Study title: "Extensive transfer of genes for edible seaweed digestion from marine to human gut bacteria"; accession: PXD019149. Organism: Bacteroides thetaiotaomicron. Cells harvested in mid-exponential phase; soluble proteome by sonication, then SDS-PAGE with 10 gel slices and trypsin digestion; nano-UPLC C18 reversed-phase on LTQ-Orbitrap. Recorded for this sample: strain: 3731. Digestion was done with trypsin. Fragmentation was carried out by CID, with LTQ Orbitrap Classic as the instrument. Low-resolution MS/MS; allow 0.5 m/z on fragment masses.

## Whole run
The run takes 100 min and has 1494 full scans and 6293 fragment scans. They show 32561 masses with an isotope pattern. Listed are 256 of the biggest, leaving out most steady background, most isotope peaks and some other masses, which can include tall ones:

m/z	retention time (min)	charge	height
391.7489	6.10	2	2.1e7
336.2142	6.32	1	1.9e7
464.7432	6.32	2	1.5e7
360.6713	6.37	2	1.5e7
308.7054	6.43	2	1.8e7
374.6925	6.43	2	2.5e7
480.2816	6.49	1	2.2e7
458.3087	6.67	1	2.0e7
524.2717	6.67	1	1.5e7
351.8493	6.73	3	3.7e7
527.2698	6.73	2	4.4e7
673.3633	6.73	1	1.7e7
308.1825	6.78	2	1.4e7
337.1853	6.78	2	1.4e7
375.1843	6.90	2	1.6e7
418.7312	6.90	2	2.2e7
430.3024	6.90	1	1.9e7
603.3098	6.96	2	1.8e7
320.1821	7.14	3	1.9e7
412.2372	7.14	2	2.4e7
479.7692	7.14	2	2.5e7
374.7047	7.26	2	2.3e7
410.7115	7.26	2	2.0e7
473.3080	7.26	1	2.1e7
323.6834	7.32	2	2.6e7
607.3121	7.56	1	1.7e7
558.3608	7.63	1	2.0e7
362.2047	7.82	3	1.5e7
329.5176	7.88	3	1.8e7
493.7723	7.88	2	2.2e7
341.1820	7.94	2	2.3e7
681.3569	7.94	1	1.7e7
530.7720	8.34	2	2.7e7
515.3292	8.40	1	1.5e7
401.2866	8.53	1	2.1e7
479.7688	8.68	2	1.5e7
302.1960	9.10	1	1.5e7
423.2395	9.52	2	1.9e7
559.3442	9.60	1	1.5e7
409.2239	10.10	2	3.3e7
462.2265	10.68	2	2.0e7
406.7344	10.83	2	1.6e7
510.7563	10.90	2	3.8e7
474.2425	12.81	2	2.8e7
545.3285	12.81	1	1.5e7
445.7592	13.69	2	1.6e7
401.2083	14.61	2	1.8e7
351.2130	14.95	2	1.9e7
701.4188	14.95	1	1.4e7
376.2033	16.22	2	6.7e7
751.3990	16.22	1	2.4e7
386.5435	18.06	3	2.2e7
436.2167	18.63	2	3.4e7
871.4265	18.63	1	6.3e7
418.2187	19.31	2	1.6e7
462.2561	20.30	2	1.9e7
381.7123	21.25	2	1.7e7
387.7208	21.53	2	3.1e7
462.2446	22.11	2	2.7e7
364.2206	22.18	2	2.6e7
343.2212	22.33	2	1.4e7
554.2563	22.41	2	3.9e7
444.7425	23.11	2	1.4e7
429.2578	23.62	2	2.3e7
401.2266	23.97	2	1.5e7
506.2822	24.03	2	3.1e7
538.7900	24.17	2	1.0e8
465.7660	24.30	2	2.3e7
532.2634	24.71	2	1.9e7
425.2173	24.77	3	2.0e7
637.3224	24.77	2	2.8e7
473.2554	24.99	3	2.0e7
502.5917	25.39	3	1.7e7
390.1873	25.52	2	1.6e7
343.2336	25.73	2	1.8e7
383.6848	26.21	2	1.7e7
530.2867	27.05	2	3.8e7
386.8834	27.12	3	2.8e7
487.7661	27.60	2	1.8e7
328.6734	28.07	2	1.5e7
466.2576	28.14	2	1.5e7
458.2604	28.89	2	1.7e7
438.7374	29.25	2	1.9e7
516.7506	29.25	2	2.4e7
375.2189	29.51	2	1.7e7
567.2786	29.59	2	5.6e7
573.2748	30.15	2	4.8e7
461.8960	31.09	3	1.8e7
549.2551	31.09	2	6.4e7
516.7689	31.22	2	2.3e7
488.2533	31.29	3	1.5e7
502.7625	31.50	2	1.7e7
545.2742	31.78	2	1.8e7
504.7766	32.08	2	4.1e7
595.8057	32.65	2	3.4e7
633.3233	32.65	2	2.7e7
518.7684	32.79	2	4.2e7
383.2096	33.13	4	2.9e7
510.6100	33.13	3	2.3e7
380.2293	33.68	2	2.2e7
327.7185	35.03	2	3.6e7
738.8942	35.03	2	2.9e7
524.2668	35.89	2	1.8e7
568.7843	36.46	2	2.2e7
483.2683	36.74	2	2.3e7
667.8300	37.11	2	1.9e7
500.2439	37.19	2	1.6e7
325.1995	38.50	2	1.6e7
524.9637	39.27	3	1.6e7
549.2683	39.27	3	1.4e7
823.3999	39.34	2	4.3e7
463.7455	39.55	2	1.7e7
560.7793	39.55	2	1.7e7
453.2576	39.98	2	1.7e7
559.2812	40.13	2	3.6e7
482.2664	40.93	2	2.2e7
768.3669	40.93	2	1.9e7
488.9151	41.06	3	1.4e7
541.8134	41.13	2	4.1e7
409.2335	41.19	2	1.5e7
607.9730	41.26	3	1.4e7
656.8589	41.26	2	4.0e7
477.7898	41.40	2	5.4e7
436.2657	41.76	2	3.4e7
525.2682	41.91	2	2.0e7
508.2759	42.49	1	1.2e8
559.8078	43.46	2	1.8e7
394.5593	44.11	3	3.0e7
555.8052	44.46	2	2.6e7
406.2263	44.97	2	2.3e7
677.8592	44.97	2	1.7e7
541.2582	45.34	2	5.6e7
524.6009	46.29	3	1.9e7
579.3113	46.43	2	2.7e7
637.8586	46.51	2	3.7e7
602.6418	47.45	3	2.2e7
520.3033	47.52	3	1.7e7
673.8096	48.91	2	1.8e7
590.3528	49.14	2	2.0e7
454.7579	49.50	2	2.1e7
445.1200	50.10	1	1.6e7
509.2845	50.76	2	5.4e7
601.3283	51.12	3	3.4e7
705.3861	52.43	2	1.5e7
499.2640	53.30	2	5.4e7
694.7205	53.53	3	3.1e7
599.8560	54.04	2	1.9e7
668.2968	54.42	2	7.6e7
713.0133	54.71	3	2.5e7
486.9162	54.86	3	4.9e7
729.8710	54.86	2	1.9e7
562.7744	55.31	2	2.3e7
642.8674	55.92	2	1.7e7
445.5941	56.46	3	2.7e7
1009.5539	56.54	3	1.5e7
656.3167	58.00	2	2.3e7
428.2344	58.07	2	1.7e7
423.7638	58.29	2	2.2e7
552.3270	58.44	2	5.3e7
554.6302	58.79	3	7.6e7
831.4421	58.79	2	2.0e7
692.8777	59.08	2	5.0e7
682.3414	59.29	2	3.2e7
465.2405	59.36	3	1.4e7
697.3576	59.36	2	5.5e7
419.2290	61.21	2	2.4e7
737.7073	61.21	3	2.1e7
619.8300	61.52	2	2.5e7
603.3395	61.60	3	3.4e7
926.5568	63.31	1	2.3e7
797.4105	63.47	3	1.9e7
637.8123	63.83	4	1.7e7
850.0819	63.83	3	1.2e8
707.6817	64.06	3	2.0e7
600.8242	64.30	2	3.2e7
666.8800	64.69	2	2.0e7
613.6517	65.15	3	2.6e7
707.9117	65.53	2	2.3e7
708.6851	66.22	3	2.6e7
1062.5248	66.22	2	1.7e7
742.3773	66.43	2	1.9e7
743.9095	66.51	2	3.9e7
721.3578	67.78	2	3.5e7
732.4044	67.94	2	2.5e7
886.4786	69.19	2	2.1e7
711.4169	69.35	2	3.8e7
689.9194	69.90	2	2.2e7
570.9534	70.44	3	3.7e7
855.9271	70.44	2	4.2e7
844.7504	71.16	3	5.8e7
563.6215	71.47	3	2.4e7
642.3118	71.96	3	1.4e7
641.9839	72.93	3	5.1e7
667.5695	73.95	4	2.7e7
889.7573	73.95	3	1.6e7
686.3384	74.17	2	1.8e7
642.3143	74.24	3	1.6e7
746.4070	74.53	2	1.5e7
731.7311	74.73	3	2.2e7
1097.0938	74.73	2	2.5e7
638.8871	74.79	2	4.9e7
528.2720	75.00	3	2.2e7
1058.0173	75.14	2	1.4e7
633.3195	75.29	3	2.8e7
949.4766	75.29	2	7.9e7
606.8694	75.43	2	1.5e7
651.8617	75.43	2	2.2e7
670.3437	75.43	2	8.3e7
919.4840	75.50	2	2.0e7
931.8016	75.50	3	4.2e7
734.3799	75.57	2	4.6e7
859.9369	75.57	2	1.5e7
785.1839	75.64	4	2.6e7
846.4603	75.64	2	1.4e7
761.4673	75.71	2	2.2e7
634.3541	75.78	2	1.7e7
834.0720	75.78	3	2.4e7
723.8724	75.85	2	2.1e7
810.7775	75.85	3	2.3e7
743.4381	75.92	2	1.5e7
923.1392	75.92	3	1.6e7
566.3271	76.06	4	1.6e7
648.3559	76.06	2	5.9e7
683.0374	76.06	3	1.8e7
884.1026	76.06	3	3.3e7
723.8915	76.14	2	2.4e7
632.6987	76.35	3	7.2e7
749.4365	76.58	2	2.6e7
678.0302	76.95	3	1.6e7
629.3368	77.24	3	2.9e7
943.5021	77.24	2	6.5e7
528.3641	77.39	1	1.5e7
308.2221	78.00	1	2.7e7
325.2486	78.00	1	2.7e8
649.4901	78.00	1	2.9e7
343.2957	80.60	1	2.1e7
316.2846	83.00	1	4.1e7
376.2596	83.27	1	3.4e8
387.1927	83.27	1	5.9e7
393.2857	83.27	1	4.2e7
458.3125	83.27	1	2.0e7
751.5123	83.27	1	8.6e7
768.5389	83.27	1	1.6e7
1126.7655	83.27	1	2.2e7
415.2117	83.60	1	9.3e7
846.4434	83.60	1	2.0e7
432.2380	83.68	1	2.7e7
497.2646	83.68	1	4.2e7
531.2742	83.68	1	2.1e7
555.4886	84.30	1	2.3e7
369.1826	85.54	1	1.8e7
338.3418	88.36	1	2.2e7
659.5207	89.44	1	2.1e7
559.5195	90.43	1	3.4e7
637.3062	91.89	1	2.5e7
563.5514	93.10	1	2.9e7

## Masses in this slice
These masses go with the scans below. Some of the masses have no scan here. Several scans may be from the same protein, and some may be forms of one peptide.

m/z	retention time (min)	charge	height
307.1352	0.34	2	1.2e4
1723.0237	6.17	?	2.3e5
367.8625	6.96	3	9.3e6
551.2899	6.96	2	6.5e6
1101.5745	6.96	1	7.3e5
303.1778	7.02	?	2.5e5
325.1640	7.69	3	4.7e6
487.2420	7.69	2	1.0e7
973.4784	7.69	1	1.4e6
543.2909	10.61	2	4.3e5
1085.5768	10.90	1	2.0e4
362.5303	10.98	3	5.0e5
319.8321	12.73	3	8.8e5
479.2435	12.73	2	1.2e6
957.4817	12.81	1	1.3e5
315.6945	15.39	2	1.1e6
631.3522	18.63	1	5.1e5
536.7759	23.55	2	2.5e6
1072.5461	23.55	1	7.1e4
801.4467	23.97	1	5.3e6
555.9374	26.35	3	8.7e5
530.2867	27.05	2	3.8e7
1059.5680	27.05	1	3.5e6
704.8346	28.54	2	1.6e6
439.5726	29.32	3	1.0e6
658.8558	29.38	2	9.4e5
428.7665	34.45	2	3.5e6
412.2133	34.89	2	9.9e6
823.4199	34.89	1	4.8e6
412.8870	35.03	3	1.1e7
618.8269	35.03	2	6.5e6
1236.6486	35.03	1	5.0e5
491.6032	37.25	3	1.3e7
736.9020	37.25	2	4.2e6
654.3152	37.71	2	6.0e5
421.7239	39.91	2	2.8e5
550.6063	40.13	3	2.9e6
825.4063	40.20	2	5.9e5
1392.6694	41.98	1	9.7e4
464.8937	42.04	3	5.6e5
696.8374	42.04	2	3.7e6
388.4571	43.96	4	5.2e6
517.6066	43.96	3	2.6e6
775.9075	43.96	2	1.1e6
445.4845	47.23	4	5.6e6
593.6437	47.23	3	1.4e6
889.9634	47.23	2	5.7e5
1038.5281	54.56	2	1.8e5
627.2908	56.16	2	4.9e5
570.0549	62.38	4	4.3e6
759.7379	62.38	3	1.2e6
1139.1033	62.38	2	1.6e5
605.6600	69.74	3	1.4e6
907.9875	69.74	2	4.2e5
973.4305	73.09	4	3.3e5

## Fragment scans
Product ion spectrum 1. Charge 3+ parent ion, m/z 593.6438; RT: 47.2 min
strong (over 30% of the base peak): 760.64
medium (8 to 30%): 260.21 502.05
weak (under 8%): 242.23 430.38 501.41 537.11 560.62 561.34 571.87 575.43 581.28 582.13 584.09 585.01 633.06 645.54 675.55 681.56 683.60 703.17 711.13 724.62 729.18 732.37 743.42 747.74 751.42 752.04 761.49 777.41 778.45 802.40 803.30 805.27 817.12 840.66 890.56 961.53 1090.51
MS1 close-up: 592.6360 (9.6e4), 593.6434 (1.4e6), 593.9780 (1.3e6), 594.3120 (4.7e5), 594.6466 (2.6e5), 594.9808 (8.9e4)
Fragment annotation:
260.21 y2
561.34 y5
502.05 y9^2+
683.60 y12^2+
747.74 y13^2+
805.27 y14^2+
777.41 b7
961.53 b9
1090.51 b10
703.17 b13^2+
760.64 b14^2+
751.42 b14-H2O^2+
778.45 b7 iso1
Call: VADKTFDLAEKADDLK 99%
From: YtxH domain-containing protein (BatF92_02320, A0A679H5U0)

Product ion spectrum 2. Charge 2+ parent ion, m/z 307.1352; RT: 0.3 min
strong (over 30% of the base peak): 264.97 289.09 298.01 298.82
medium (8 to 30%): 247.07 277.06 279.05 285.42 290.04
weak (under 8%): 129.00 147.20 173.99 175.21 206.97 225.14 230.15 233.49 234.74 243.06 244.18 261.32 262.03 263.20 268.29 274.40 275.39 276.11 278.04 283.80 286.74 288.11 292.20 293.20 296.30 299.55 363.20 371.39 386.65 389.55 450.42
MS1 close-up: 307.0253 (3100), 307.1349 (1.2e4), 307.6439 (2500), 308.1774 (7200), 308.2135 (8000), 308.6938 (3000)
Fragment annotation: no ion series assigned
Call: no peptide assigned

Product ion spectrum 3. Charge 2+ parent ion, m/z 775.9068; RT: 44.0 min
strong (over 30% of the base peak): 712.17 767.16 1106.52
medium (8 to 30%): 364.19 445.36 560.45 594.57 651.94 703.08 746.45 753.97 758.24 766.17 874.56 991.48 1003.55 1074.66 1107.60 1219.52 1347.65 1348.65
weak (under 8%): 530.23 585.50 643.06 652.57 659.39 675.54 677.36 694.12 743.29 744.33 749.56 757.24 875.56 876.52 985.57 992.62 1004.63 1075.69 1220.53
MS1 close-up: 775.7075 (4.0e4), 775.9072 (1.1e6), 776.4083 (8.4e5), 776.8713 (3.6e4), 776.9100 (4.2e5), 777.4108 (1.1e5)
Fragment annotation:
445.36 y4
560.45 y5
675.54 y6
746.45 y7
874.56 y8
1003.55 y9
1074.66 y10
594.57 y11^2+
651.94 y12^2+
364.19 b3
677.36 b6
876.52 b8
991.48 b9
1106.52 b10
1219.52 b11
1347.65 b12
703.08 b13^2+
985.57 y9-H2O
585.50 y11-H2O^2+
643.06 y12-H2O^2+
530.23 b5-H2O
659.39 b6-H2O
767.16 p-H2O^2+
875.56 y8 iso1
992.62 b9 iso1
1004.63 y9 iso1
1075.69 y10 iso1
1107.60 b10 iso1
1220.53 b11 iso1
1348.65 b12 iso1
Call: TFDLAEKADDLKGK 99%
From: YtxH domain-containing protein (BatF92_02320, A0A679H5U0)

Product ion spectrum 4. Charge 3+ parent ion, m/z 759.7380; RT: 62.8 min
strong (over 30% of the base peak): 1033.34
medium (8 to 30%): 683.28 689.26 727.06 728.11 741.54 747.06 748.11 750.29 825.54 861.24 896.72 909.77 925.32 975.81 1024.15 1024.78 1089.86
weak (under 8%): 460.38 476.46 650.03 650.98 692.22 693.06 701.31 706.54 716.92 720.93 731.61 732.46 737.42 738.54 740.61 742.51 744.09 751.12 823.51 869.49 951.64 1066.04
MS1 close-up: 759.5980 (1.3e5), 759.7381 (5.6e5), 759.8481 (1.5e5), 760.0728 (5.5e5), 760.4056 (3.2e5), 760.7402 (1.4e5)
Fragment annotation:
460.38 y4
823.51 y7
951.64 y8
476.46 y8^2+
740.61 y13^2+
825.54 y15^2+
861.24 y16^2+
896.72 y17^2+
925.32 y18^2+
975.81 y19^2+
1033.34 y20^2+
689.26 y20^3+
1089.86 y21^2+
727.06 y21^3+
728.11 b15^2+
909.77 b18^2+
1066.04 b21^2+
1024.15 y20-H2O^2+
683.28 y12^2+ or y20-H2O^3+
Call: VLDTGAAVADKVADKTFDLAEK 99%
From: YtxH domain-containing protein (BatF92_02320, A0A679H5U0)

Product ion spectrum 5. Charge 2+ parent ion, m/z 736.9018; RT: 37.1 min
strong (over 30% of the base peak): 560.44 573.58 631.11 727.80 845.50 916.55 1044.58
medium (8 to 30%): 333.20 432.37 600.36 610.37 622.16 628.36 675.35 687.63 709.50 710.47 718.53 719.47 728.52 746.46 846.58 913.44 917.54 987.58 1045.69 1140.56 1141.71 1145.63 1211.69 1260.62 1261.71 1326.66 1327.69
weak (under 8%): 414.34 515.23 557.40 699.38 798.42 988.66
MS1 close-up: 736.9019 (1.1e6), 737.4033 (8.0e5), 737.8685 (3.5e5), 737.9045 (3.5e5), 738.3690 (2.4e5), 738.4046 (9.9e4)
Compared with scan 4, this peptide measures about 804.40 Da lighter. Shifted by that mass, divided by the ion's charge: scan 4's y19^2+ to 573.58 (y12^2+ here), y20^2+ to 631.11 (y13^2+ here), y21^2+ to 687.63 (y14^2+ here).
Fragment annotation:
333.20 y3
432.37 y4
560.44 y5
675.35 y6
746.46 y7
845.50 y8
916.55 y9
987.58 y10
1044.58 y11
1145.63 y12
573.58 y12^2+
1260.62 y13
631.11 y13^2+
687.63 y14^2+
557.40 b6
628.36 b7
798.42 b9
913.44 b10
1140.56 b12
1211.69 b13
1326.66 b14
610.37 b7-H2O
709.50 b8-H2O
600.36 a7
699.38 a8
727.80 p-H2O^2+
710.47 b8-H2O iso1
846.58 y8 iso1
917.54 y9 iso1
988.66 y10 iso1
1045.69 y11 iso1
1141.71 b12 iso1
1261.71 y13 iso1
1327.69 b14 iso1
Call: VLDTGAAVADKVADK 99%
From: YtxH domain-containing protein (BatF92_02320, A0A679H5U0)

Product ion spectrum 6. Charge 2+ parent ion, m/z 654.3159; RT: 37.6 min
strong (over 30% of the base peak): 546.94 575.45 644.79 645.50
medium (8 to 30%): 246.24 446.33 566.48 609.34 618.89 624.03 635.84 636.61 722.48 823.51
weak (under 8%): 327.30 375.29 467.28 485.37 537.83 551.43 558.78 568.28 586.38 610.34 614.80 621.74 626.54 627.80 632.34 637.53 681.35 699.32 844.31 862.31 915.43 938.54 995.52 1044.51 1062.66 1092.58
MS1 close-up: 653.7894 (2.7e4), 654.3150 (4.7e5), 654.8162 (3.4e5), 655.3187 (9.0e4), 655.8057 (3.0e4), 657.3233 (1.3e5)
Fragment annotation:
246.24 y2
375.29 y3
446.33 y4
609.34 y5
722.48 y6
823.51 y7
938.54 y8
995.52 y9
1092.58 y10
546.94 y10^2+
575.45 y11^2+
618.89 y12^2+
485.37 b6
586.38 b7
699.32 b8
1062.66 b11
537.83 y10-H2O^2+
566.48 y11-H2O^2+
467.28 b6-H2O
568.28 b7-H2O
681.35 b8-H2O
915.43 b10-H2O
1044.51 b11-H2O
645.50 p-H2O^2+
610.34 y5 iso1
Call: ASGPGDTLYAEAR 99%
From: Phenylacetic acid degradation protein (BatF92_45970, A0A679HSX2)

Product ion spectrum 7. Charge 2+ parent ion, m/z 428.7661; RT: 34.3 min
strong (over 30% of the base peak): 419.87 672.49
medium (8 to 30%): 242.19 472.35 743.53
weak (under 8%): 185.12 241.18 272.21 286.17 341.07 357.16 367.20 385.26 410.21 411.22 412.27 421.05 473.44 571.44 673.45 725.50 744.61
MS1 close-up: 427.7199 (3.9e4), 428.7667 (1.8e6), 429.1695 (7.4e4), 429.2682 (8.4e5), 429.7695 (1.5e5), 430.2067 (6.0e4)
Fragment annotation: no ion series assigned
Call: no reliable match

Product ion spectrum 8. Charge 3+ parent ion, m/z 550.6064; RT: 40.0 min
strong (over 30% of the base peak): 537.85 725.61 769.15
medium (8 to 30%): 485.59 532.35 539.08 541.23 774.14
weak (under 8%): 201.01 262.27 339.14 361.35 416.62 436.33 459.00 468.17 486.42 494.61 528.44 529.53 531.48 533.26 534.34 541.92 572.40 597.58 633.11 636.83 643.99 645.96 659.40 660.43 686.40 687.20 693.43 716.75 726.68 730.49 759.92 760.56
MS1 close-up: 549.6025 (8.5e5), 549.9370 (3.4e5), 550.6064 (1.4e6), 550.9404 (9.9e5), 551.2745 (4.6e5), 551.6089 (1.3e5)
Fragment annotation:
725.61 y13^2+
769.15 y14^2+
201.01 b2
537.85 b10^2+
Call: ISGQAEEMLDTAKEK 90%
From: YtxH domain-containing protein (BatF92_02320, A0A679H5U0)

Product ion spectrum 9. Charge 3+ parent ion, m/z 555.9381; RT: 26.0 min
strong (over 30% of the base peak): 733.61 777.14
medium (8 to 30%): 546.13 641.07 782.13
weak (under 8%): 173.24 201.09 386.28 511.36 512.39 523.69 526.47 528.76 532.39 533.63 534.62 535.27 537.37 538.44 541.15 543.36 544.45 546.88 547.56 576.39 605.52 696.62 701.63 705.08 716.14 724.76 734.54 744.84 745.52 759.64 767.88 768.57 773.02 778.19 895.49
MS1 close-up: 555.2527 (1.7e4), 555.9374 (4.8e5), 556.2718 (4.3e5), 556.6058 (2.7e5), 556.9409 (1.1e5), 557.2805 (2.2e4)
Relative to scan 8, this peptide measures about 16.00 Da heavier. Shared peaks include that scan's b2. Moved by the same mass, divided by the ion's charge: scan 8's b10^2+ to 546.13, y13^2+ to 733.61, y14^2+ to 777.14.
Fragment annotation:
541.15 y9^2+
605.52 y10^2+
641.07 y11^2+
705.08 y12^2+
733.61 y13^2+
777.14 y14^2+
201.09 b2
546.13 b10^2+
767.88 y14-H2O^2+
Call: ISGQAEEM(+15.99)LDTAKEK 99%
From: YtxH domain-containing protein (BatF92_02320, A0A679H5U0)

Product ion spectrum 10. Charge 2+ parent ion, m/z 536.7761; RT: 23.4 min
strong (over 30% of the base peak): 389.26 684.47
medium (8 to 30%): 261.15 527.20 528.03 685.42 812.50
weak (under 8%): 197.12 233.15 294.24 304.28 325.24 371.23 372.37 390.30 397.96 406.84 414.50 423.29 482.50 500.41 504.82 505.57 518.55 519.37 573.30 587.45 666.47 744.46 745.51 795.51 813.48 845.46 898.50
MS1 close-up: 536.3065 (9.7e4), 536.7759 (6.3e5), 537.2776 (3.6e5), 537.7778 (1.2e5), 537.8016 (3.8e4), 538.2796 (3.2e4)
Fragment annotation:
304.28 y2
500.41 y4
294.24 y5^2+
684.47 y6
812.50 y7
406.84 y7^2+
261.15 b2
389.26 b3
898.50 b8
666.47 y6-H2O
795.51 y7-NH3
397.96 y7-H2O^2+
371.23 b3-H2O
372.37 b3-NH3
233.15 a2
528.03 p-H2O^2+
390.30 b3 iso1
685.42 y6 iso1
813.48 y7 iso1
Call: M(+15.99)LQPSPVER 99%
From: Glutamate decarboxylase (gadB, A0A174WFK4)

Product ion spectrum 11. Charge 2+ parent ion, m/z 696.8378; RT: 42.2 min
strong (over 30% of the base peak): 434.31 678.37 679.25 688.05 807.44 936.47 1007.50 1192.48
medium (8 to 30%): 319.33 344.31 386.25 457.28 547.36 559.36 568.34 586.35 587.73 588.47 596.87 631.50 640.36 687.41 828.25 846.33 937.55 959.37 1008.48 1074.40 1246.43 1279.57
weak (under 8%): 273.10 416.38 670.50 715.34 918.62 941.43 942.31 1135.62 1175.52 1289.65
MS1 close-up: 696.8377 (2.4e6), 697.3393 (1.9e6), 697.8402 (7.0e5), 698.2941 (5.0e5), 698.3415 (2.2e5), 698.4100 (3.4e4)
Fragment annotation:
319.33 y3
434.31 y4
547.36 y5
678.37 y6
807.44 y7
936.47 y8
1007.50 y9
1135.62 y10
1192.48 y11
596.87 y11^2+
1279.57 y12
640.36 y12^2+
386.25 b4
457.28 b5
586.35 b6
715.34 b7
846.33 b8
959.37 b9
1074.40 b10
416.38 y4-H2O
918.62 y8-H2O
559.36 y10-H2O^2+
631.50 y12-H2O^2+
941.43 b9-H2O
687.41 a7
568.34 b6-H2O or y10^2+
688.05 p-H2O^2+
937.55 y8 iso1
1008.48 y9 iso1
Call: ISGQAEEMLDTAK 99%
From: YtxH domain-containing protein (BatF92_02320, A0A679H5U0)

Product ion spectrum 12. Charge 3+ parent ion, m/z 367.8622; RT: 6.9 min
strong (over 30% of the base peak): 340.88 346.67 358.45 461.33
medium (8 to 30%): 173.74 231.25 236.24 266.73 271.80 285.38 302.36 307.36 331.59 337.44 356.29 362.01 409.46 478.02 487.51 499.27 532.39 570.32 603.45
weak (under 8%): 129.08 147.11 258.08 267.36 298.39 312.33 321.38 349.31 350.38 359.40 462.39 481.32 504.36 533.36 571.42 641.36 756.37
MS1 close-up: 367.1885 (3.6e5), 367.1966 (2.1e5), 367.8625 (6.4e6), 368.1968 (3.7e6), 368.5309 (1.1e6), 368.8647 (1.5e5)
Fragment annotation:
147.11 y1
173.74 y3^2+
461.33 y4
231.25 y4^2+
532.39 y5
266.73 y5^2+
603.45 y6
302.36 y6^2+
409.46 y8^2+
478.02 y9^2+
499.27 b4
570.32 b5
641.36 b6
321.38 b6^2+
756.37 b7
481.32 b4-H2O
312.33 b6-H2O^2+
362.01 p-H2O^3+
462.39 y4 iso1
533.36 y5 iso1
571.42 b5 iso1
Call: M(+15.99)HTIAADAKK 99%
From: YtxH domain-containing protein (BatF92_02320, A0A679H5U0)

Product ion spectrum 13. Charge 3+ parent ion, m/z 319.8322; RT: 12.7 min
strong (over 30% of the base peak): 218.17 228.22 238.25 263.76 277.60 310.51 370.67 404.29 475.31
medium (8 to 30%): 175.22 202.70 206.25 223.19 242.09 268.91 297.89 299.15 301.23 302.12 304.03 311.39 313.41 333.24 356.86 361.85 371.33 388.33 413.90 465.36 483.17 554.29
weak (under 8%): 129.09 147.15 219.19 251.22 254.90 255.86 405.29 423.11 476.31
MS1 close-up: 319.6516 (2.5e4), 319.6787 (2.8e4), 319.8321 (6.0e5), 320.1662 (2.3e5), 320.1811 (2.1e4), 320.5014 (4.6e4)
Fragment annotation:
147.15 y1
218.17 y2
333.24 y3
404.29 y4
202.70 y4^2+
475.31 y5
238.25 y5^2+
413.90 y8^2+
483.17 b4
242.09 b4^2+
554.29 b5
277.60 b5^2+
313.41 b6^2+
370.67 b7^2+
129.09 y1-H2O
251.22 b2-H2O
361.85 b7-H2O^2+
405.29 y4 iso1
476.31 y5 iso1
Call: MHTIAADAK 99%
From: YtxH domain-containing protein (BatF92_02320, A0A679H5U0)

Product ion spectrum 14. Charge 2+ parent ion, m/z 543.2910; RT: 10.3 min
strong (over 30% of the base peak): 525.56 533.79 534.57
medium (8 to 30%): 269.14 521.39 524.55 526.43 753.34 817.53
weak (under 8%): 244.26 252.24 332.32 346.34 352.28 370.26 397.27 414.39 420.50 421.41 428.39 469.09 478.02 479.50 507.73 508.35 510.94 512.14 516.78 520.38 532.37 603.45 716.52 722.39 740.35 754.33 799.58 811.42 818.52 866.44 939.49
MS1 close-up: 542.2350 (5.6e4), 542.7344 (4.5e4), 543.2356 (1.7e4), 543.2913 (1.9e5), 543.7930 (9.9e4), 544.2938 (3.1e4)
Relative to scan 12, this peptide measures about 16.00 Da lighter. The peaks in common include scan 12's y5, y6 and y9^2+. Shifted by that mass: scan 12's b7 to 740.35.
Fragment annotation:
346.34 y3
532.37 y5
603.45 y6
716.52 y7
817.53 y8
478.02 y9^2+
269.14 b2
370.26 b3
740.35 b7
811.42 b8
939.49 b9
799.58 y8-H2O
352.28 b3-H2O
722.39 b7-H2O
534.57 p-H2O^2+
818.52 y8 iso1
Call: MHTIAADAKK 99%
From: YtxH domain-containing protein (BatF92_02320, A0A679H5U0)

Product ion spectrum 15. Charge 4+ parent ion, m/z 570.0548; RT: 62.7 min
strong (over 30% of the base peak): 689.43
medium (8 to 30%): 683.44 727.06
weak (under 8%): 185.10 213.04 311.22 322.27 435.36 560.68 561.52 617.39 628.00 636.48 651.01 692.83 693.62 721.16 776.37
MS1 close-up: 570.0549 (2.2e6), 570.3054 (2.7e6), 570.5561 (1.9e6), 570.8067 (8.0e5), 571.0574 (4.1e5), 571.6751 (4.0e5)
Fragment annotation:
689.43 y20^3+
213.04 b2
727.06 b8
683.44 y20-NH3^3+ or y20-H2O^3+
Call: VLDTGAAVADKVADKTFDLAEK 60%
From: YtxH domain-containing protein (BatF92_02320, A0A679H5U0), if the peptide is right

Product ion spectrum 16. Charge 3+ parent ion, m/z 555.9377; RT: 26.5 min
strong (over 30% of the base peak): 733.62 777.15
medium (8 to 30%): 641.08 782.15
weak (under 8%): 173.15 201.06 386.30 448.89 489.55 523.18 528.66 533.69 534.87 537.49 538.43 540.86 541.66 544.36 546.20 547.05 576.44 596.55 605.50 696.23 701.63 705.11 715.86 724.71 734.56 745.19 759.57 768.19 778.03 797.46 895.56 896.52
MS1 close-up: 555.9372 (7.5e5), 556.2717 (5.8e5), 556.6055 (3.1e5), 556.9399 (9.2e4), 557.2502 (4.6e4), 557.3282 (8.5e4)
Same precursor as scan 9. Shared peaks include that scan's b2, y9^2+, y10^2+, y11^2+, y12^2+, y13^2+ and y14^2+.
Fragment annotation:
540.86 y9^2+
605.50 y10^2+
641.08 y11^2+
705.11 y12^2+
733.62 y13^2+
777.15 y14^2+
201.06 b2
Call: ISGQAEEM(+15.99)LDTAKEK 99%
From: YtxH domain-containing protein (BatF92_02320, A0A679H5U0)

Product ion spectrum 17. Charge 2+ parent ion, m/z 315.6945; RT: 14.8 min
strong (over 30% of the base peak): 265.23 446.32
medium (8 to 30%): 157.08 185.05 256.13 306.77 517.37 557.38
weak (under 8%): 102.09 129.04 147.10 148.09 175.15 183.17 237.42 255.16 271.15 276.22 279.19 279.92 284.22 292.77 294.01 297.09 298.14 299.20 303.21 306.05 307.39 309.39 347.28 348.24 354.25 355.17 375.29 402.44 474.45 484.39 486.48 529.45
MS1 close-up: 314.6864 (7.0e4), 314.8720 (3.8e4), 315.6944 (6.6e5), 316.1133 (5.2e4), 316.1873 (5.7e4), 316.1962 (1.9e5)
Fragment annotation: no ion series assigned
Call: not identified

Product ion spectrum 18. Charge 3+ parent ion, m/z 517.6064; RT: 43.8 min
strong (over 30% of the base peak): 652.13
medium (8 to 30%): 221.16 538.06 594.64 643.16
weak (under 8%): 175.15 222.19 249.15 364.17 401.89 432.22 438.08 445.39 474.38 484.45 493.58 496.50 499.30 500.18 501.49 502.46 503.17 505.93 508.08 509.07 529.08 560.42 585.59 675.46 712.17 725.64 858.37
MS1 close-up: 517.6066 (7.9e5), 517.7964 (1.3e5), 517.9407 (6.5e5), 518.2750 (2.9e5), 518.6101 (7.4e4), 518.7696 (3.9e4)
Same neutral mass as scan 3, in a different charge state and at about the same time. Shared peaks include that scan's b3, y11^2+ and y12^2+.
Fragment annotation:
502.46 y9^2+
538.06 y10^2+
594.64 y11^2+
652.13 y12^2+
725.64 y13^2+
249.15 b2
364.17 b3
643.16 y12-H2O^2+
221.16 a2
Call: TFDLAEKADDLKGK 99%
From: YtxH domain-containing protein (BatF92_02320, A0A679H5U0)

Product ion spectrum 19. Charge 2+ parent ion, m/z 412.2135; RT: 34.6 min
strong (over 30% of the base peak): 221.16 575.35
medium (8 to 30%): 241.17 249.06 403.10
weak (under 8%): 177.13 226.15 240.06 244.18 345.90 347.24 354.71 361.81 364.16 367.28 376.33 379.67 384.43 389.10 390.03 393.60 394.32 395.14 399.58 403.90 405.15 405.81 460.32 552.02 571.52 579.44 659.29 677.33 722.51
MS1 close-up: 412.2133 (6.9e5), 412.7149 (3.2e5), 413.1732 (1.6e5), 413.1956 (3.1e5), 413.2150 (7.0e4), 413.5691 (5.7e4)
Fragment annotation:
347.24 y3
460.32 y4
575.35 y5
722.51 y6
249.06 b2
364.16 b3
221.16 a2
403.10 p-H2O^2+
Call: TFDLAEK 99%
From: YtxH domain-containing protein (BatF92_02320, A0A679H5U0)

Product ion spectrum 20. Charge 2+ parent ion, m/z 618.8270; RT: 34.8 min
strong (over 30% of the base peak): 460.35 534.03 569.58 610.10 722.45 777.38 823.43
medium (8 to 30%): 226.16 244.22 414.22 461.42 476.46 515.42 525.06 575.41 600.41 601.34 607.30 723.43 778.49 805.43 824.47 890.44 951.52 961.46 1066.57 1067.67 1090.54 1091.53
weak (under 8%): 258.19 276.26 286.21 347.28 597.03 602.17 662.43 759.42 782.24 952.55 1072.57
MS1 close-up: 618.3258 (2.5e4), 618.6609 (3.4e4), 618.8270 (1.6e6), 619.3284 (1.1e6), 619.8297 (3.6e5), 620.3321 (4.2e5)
Relative to scan 19, the neutral mass is about 413.23 Da heavier. Recurring here: that scan's y3, y4, y5 and y6. Moved by the same mass: scan 19's b2 to 662.43 (b6 here), b3 to 777.38 (b7 here).
Fragment annotation:
276.26 y2
347.28 y3
460.35 y4
575.41 y5
722.45 y6
823.43 y7
951.52 y8
476.46 y8^2+
1066.57 y9
534.03 y9^2+
569.58 y10^2+
286.21 b3
414.22 b4
515.42 b5
662.43 b6
777.38 b7
890.44 b8
961.46 b9
1090.54 b10
805.43 y7-H2O
759.42 b7-H2O
1072.57 b10-H2O
610.10 p-H2O^2+
461.42 y4 iso1
723.43 y6 iso1
778.49 b7 iso1
824.47 y7 iso1
952.55 y8 iso1
1067.67 y9 iso1
1091.53 b10 iso1
Call: VADKTFDLAEK 99%
From: YtxH domain-containing protein (BatF92_02320, A0A679H5U0)

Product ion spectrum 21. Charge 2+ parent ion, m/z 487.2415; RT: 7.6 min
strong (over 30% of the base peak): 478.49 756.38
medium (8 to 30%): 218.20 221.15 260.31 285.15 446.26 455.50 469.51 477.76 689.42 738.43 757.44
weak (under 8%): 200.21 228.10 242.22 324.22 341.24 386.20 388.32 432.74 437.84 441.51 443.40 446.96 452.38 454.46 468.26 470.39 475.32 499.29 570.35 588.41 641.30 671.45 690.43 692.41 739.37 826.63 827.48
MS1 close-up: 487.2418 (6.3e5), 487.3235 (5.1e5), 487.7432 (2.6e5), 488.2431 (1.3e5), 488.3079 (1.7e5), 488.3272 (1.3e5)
Against scan 13, the neutral mass is about 15.99 Da heavier. The peaks in common include that scan's y2 and y5. Shifted by that mass: scan 13's b4 to 499.29.
Fragment annotation:
218.20 y2
475.32 y5
588.41 y6
689.42 y7
826.63 y8
285.15 b2
499.29 b4
641.30 b6
756.38 b7
827.48 b8
200.21 y2-H2O
671.45 y7-H2O
738.43 b7-H2O
478.49 p-H2O^2+
690.43 y7 iso1
739.37 b7-H2O iso1
757.44 b7 iso1
Call: M(+15.99)HTIAADAK 99%
From: YtxH domain-containing protein (BatF92_02320, A0A679H5U0)

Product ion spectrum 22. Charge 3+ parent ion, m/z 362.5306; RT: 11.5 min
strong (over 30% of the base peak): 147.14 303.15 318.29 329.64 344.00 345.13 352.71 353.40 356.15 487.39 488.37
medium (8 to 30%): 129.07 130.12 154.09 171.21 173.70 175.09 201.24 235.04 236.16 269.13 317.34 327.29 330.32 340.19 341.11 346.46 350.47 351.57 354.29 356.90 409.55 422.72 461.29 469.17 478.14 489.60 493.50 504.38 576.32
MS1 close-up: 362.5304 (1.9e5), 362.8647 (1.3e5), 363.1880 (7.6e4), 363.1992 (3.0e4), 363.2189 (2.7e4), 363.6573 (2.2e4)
Same neutral mass as scan 14, in a different charge state. Shared peaks include that scan's b2, y3 and y9^2+.
Fragment annotation:
147.14 y1
346.46 y3
461.29 y4
409.55 y8^2+
478.14 y9^2+
269.13 b2
356.90 p-H2O^3+
Call: MHTIAADAKK 95%
From: YtxH domain-containing protein (BatF92_02320, A0A679H5U0)

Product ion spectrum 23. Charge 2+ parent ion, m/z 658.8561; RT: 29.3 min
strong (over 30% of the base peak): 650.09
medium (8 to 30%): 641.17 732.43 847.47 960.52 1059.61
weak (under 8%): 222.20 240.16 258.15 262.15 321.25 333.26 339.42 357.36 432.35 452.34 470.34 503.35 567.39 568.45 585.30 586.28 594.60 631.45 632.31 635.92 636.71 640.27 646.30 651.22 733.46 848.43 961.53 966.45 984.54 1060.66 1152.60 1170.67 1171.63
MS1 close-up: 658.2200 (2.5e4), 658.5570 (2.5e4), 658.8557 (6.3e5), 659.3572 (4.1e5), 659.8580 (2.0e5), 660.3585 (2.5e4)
Fragment annotation:
262.15 y2
333.26 y3
503.35 y5
631.45 y7
732.43 y8
847.47 y9
960.52 y10
1059.61 y11
594.60 y12^2+
357.36 b3
470.34 b4
585.30 b5
984.54 b10
240.16 b2-H2O
452.34 b4-H2O
567.39 b5-H2O
1152.60 b12-H2O
650.09 p-H2O^2+
586.28 b5 iso1
632.31 y7 iso1
733.46 y8 iso1
848.43 y9 iso1
961.53 y10 iso1
1060.66 y11 iso1
Call: EKVLDTGAAVADK 99%
From: YtxH domain-containing protein (BatF92_02320, A0A679H5U0)

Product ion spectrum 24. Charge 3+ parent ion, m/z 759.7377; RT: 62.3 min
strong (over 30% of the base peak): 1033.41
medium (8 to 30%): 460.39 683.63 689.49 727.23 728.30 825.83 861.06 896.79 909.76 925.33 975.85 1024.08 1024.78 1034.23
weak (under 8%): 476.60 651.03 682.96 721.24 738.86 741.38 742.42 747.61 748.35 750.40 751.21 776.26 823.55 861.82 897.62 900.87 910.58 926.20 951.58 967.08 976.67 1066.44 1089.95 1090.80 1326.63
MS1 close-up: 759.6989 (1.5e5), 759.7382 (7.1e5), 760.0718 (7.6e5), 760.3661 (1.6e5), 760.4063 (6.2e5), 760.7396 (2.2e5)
The same precursor as scan 4. Recurring here: that scan's y15^2+, y16^2+, y17^2+, y18^2+, y19^2+, y20^2+, y20^3+ and y21^2+.
Fragment annotation:
460.39 y4
823.55 y7
951.58 y8
476.60 y8^2+
682.96 y12^2+
776.26 y14^2+
825.83 y15^2+
861.06 y16^2+
896.79 y17^2+
925.33 y18^2+
975.85 y19^2+
1033.41 y20^2+
689.49 y20^3+
1089.95 y21^2+
1326.63 b14
909.76 b18^2+
1024.08 y20-H2O^2+
Call: VLDTGAAVADKVADKTFDLAEK 99%
From: YtxH domain-containing protein (BatF92_02320, A0A679H5U0)

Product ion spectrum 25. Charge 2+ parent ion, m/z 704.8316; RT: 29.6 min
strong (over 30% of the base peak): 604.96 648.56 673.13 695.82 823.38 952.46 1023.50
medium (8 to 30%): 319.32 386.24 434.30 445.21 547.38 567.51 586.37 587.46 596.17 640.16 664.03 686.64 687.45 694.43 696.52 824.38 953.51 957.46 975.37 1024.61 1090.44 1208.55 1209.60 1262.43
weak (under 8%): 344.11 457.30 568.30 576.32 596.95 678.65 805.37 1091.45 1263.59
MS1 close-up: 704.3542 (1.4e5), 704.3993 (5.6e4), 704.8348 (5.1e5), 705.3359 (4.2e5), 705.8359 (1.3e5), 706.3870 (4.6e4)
Against scan 11, this peptide measures about 15.99 Da heavier. Recurring here: that scan's b4, b5, b6, y3, y4 and y5. Shifted by that mass: that scan's b9 to 975.37, b10 to 1090.44, y6 to 694.43, y7 to 823.38, y8 to 952.46.
Fragment annotation:
319.32 y3
434.30 y4
547.38 y5
694.43 y6
823.38 y7
952.46 y8
1023.50 y9
576.32 y10^2+
1208.55 y11
604.96 y11^2+
648.56 y12^2+
386.24 b4
457.30 b5
586.37 b6
975.37 b9
1090.44 b10
805.37 y7-H2O
567.51 y10-H2O^2+
957.46 b9-H2O
695.82 p-H2O^2+
824.38 y7 iso1
953.51 y8 iso1
1024.61 y9 iso1
1091.45 b10 iso1
1209.60 y11 iso1
Call: ISGQAEEM(+15.99)LDTAK 99%
From: YtxH domain-containing protein (BatF92_02320, A0A679H5U0)

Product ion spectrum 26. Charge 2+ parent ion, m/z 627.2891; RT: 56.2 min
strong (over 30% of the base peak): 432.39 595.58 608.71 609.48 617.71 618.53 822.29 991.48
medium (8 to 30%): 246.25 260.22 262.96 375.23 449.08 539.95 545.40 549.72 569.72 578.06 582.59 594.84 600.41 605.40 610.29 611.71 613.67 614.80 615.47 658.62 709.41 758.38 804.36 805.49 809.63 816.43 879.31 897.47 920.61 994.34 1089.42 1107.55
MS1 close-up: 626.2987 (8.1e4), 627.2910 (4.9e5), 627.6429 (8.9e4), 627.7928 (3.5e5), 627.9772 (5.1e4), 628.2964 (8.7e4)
Fragment annotation:
260.22 y2
375.23 y3
432.39 y4
545.40 y5
658.62 y6
805.49 y7
920.61 y8
991.48 y9
569.72 y10^2+
262.96 b2
449.08 b4
709.41 b6
822.29 b7
879.31 b8
994.34 b9
1107.55 b10
578.06 b5-H2O
804.36 b7-H2O
1089.42 b10-H2O
Call: DM(+15.99)ADM(+15.99)LLGDIK 99%
From: Glutamate decarboxylase (gadB, A0A174WFK4)

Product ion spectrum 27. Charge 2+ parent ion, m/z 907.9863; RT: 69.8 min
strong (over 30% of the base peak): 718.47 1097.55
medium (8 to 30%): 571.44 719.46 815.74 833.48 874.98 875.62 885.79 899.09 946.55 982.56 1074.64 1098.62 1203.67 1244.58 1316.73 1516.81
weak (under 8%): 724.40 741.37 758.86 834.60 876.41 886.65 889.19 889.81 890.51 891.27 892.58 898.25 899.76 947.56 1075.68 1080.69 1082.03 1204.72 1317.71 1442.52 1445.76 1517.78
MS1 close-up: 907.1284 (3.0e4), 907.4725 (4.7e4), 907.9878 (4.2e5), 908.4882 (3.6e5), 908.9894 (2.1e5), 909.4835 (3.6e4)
Fragment annotation:
571.44 y5
718.47 y6
833.48 y7
946.55 y8
1074.64 y9
1203.67 y10
1316.73 y11
1445.76 y12
1516.81 y13
758.86 y13^2+
815.74 y14^2+
741.37 b7
982.56 b9
1097.55 b10
1244.58 b11
724.40 b7-NH3
1080.69 b10-NH3
899.09 p-H2O^2+
719.46 y6 iso1
834.60 y7 iso1
947.56 y8 iso1
1075.68 y9 iso1
1098.62 b10 iso1
1204.72 y10 iso1
1317.71 y11 iso1
1517.78 y13 iso1
Call: NAIAELEKLDFPTPTR 99%
From: Glutamate decarboxylase (gadB, A0A174WFK4)

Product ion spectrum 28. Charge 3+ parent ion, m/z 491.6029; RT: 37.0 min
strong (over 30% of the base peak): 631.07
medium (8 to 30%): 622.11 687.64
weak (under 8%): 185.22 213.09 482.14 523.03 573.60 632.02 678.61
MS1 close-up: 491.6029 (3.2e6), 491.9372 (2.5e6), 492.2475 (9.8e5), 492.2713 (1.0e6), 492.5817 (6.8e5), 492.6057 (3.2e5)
Same neutral mass as scan 5, in a different charge state and at about the same time. Recurring here: that scan's y12^2+, y13^2+ and y14^2+.
Fragment annotation:
523.03 y11^2+
573.60 y12^2+
631.07 y13^2+
687.64 y14^2+
213.09 b2
622.11 y13-H2O^2+
185.22 a2
Call: VLDTGAAVADKVADK 90%
From: YtxH domain-containing protein (BatF92_02320, A0A679H5U0)

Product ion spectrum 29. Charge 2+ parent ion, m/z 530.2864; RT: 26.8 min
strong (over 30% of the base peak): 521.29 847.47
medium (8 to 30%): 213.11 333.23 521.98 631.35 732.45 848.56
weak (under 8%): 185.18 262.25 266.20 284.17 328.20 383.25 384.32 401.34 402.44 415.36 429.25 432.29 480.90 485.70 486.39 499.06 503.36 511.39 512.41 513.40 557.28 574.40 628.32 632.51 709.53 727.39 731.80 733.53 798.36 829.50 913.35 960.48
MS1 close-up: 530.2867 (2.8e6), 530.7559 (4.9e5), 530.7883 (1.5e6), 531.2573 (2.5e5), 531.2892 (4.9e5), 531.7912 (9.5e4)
Against scan 23, the neutral mass is about 257.14 Da lighter. Recurring here: that scan's y2, y3, y5, y7, y8, y9 and y10. Shifted by that mass: that scan's b4 to 213.11 (b2 here), b5 to 328.20 (b3 here), b10 to 727.39 (b8 here).
Fragment annotation:
262.25 y2
333.23 y3
432.29 y4
503.36 y5
574.40 y6
631.35 y7
732.45 y8
847.47 y9
960.48 y10
480.90 y10^2+
213.11 b2
328.20 b3
429.25 b4
628.32 b7
727.39 b8
798.36 b9
913.35 b10
829.50 y9-H2O
709.53 b8-H2O
185.18 a2
401.34 a4
521.29 p-H2O^2+
632.51 y7 iso1
733.53 y8 iso1
848.56 y9 iso1
Call: VLDTGAAVADK 99%
From: YtxH domain-containing protein (BatF92_02320, A0A679H5U0)

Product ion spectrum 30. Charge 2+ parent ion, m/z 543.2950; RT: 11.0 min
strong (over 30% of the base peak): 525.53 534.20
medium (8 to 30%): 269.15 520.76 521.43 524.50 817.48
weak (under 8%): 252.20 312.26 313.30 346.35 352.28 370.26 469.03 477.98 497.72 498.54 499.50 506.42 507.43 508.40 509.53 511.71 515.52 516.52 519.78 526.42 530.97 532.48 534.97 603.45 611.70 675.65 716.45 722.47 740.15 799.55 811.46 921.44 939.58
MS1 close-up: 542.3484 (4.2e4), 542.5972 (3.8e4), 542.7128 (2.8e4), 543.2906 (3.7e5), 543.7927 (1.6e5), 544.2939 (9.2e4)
The same neutral mass as scan 22, at another charge. Recurring here: that scan's b2, y3 and y9^2+.
Fragment annotation:
346.35 y3
603.45 y6
716.45 y7
817.48 y8
477.98 y9^2+
269.15 b2
370.26 b3
811.46 b8
939.58 b9
799.55 y8-H2O
722.47 b7-H2O
534.20 p-H2O^2+
Call: MHTIAADAKK 90%
From: YtxH domain-containing protein (BatF92_02320, A0A679H5U0)

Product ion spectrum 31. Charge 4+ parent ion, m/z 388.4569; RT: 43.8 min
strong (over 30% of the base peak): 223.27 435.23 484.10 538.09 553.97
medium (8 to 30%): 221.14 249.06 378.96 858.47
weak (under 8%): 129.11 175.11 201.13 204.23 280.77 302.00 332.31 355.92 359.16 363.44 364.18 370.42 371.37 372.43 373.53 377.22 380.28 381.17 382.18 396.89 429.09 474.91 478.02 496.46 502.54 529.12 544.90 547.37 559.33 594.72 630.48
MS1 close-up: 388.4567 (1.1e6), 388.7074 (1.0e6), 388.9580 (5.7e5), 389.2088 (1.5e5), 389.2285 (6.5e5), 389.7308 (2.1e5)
Same neutral mass as scan 18, in a different charge state and at about the same time. Recurring here: scan 18's b2, b3, y9^2+ and y10^2+.
Fragment annotation:
204.23 y2
332.31 y3
223.27 y4^2+
280.77 y5^2+
502.54 y9^2+
538.09 y10^2+
435.23 y12^3+
484.10 y13^3+
249.06 b2
364.18 b3
496.46 b9^2+
553.97 b10^2+
129.11 y1-H2O
858.47 b8-H2O
221.14 a2
Call: TFDLAEKADDLKGK 99%
From: YtxH domain-containing protein (BatF92_02320, A0A679H5U0)

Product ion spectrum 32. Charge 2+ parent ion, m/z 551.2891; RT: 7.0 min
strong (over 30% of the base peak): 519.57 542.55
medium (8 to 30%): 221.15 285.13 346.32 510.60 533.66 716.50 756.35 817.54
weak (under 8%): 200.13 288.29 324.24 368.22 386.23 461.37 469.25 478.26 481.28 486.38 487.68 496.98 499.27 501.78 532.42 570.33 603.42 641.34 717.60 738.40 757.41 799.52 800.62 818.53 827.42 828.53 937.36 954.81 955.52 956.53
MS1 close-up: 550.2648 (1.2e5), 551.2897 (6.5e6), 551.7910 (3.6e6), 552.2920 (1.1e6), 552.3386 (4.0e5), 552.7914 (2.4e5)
Same neutral mass as scan 12, at another charge and at about the same time. The peaks in common include that scan's b4, b5, b6, b7, y4, y5 and y6.
Fragment annotation:
346.32 y3
461.37 y4
532.42 y5
603.42 y6
716.50 y7
817.54 y8
285.13 b2
386.23 b3
499.27 b4
570.33 b5
641.34 b6
756.35 b7
827.42 b8
955.52 b9
368.22 b3-H2O
481.28 b4-H2O
738.40 b7-H2O
542.55 p-H2O^2+
717.60 y7 iso1
757.41 b7 iso1
818.53 y8 iso1
828.53 b8 iso1
956.53 b9 iso1
Call: M(+15.99)HTIAADAKK 99%
From: YtxH domain-containing protein (BatF92_02320, A0A679H5U0)

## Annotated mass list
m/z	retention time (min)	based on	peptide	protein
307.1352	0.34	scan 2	unknown	-
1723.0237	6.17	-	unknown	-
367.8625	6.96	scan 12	M(+15.99)HTIAADAKK	YtxH domain-containing protein (A0A679H5U0)
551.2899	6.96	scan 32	M(+15.99)HTIAADAKK	YtxH domain-containing protein (A0A679H5U0)
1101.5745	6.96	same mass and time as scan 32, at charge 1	M(+15.99)HTIAADAKK	YtxH domain-containing protein (A0A679H5U0)
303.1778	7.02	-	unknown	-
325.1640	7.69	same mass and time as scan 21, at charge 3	M(+15.99)HTIAADAK	YtxH domain-containing protein (A0A679H5U0)
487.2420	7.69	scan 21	M(+15.99)HTIAADAK	YtxH domain-containing protein (A0A679H5U0)
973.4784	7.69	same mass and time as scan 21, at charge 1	M(+15.99)HTIAADAK	YtxH domain-containing protein (A0A679H5U0)
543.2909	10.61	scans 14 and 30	MHTIAADAKK	YtxH domain-containing protein (A0A679H5U0)
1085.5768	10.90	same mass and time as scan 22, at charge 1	MHTIAADAKK	YtxH domain-containing protein (A0A679H5U0)
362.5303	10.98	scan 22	MHTIAADAKK	YtxH domain-containing protein (A0A679H5U0)
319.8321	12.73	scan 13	MHTIAADAK	YtxH domain-containing protein (A0A679H5U0)
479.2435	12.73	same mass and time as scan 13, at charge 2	MHTIAADAK	YtxH domain-containing protein (A0A679H5U0)
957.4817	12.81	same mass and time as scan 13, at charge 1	MHTIAADAK	YtxH domain-containing protein (A0A679H5U0)
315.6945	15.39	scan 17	unknown	-
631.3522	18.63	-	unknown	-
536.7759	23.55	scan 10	M(+15.99)LQPSPVER	gadB
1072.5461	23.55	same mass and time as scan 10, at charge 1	M(+15.99)LQPSPVER	gadB
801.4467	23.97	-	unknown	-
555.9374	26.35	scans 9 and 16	ISGQAEEM(+15.99)LDTAKEK	YtxH domain-containing protein (A0A679H5U0)
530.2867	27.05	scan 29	VLDTGAAVADK	YtxH domain-containing protein (A0A679H5U0)
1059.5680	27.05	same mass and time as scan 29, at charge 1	VLDTGAAVADK	YtxH domain-containing protein (A0A679H5U0)
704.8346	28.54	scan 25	ISGQAEEM(+15.99)LDTAK	YtxH domain-containing protein (A0A679H5U0)
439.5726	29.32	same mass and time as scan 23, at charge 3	EKVLDTGAAVADK	YtxH domain-containing protein (A0A679H5U0)
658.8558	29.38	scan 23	EKVLDTGAAVADK	YtxH domain-containing protein (A0A679H5U0)
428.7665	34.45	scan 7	unknown	-
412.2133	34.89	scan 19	TFDLAEK	YtxH domain-containing protein (A0A679H5U0)
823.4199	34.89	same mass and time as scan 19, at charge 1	TFDLAEK	YtxH domain-containing protein (A0A679H5U0)
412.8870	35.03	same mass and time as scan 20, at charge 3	VADKTFDLAEK	YtxH domain-containing protein (A0A679H5U0)
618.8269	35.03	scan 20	VADKTFDLAEK	YtxH domain-containing protein (A0A679H5U0)
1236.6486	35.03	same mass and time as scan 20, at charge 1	VADKTFDLAEK	YtxH domain-containing protein (A0A679H5U0)
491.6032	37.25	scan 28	VLDTGAAVADKVADK	YtxH domain-containing protein (A0A679H5U0)
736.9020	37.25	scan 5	VLDTGAAVADKVADK	YtxH domain-containing protein (A0A679H5U0)
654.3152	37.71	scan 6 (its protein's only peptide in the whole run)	ASGPGDTLYAEAR	Phenylacetic acid degradation protein (A0A679HSX2) (rests on one peptide)
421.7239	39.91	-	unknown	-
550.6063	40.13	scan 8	ISGQAEEMLDTAKEK	YtxH domain-containing protein (A0A679H5U0)
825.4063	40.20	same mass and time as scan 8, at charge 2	ISGQAEEMLDTAKEK	YtxH domain-containing protein (A0A679H5U0)
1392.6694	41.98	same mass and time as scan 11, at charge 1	ISGQAEEMLDTAK	YtxH domain-containing protein (A0A679H5U0)
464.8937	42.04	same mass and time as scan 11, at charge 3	ISGQAEEMLDTAK	YtxH domain-containing protein (A0A679H5U0)
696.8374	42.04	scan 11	ISGQAEEMLDTAK	YtxH domain-containing protein (A0A679H5U0)
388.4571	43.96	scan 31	TFDLAEKADDLKGK	YtxH domain-containing protein (A0A679H5U0)
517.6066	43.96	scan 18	TFDLAEKADDLKGK	YtxH domain-containing protein (A0A679H5U0)
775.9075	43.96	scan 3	TFDLAEKADDLKGK	YtxH domain-containing protein (A0A679H5U0)
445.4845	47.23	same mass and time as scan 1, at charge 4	VADKTFDLAEKADDLK	YtxH domain-containing protein (A0A679H5U0)
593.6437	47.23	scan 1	VADKTFDLAEKADDLK	YtxH domain-containing protein (A0A679H5U0)
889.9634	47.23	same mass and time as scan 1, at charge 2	VADKTFDLAEKADDLK	YtxH domain-containing protein (A0A679H5U0)
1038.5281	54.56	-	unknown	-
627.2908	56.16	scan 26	DM(+15.99)ADM(+15.99)LLGDIK	gadB
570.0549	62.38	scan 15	VLDTGAAVADKVADKTFDLAEK (uncertain)	YtxH domain-containing protein (A0A679H5U0), if the peptide is right
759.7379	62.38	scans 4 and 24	VLDTGAAVADKVADKTFDLAEK	YtxH domain-containing protein (A0A679H5U0)
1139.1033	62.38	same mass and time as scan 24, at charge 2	VLDTGAAVADKVADKTFDLAEK	YtxH domain-containing protein (A0A679H5U0)
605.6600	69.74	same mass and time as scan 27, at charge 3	NAIAELEKLDFPTPTR	gadB
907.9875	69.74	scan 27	NAIAELEKLDFPTPTR	gadB
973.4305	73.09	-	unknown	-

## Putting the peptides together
- Scans 1, 3, 4, 5, 8, 9, 11, 12, 13, 14, 16, 18, 19, 20, 21, 22, 23, 24, 25, 28, 29, 30, 31 and 32: 12 peptides of YtxH domain-containing protein (BatF92_02320, A0A679H5U0). These scans cover residues 45-98 of its 98 residues. Scan 15 may belong here too.
- Scans 10, 26 and 27: 3 peptides of Glutamate decarboxylase (gadB, A0A174WFK4). These scans cover residues 21-29 and 429-455 of its 481 residues.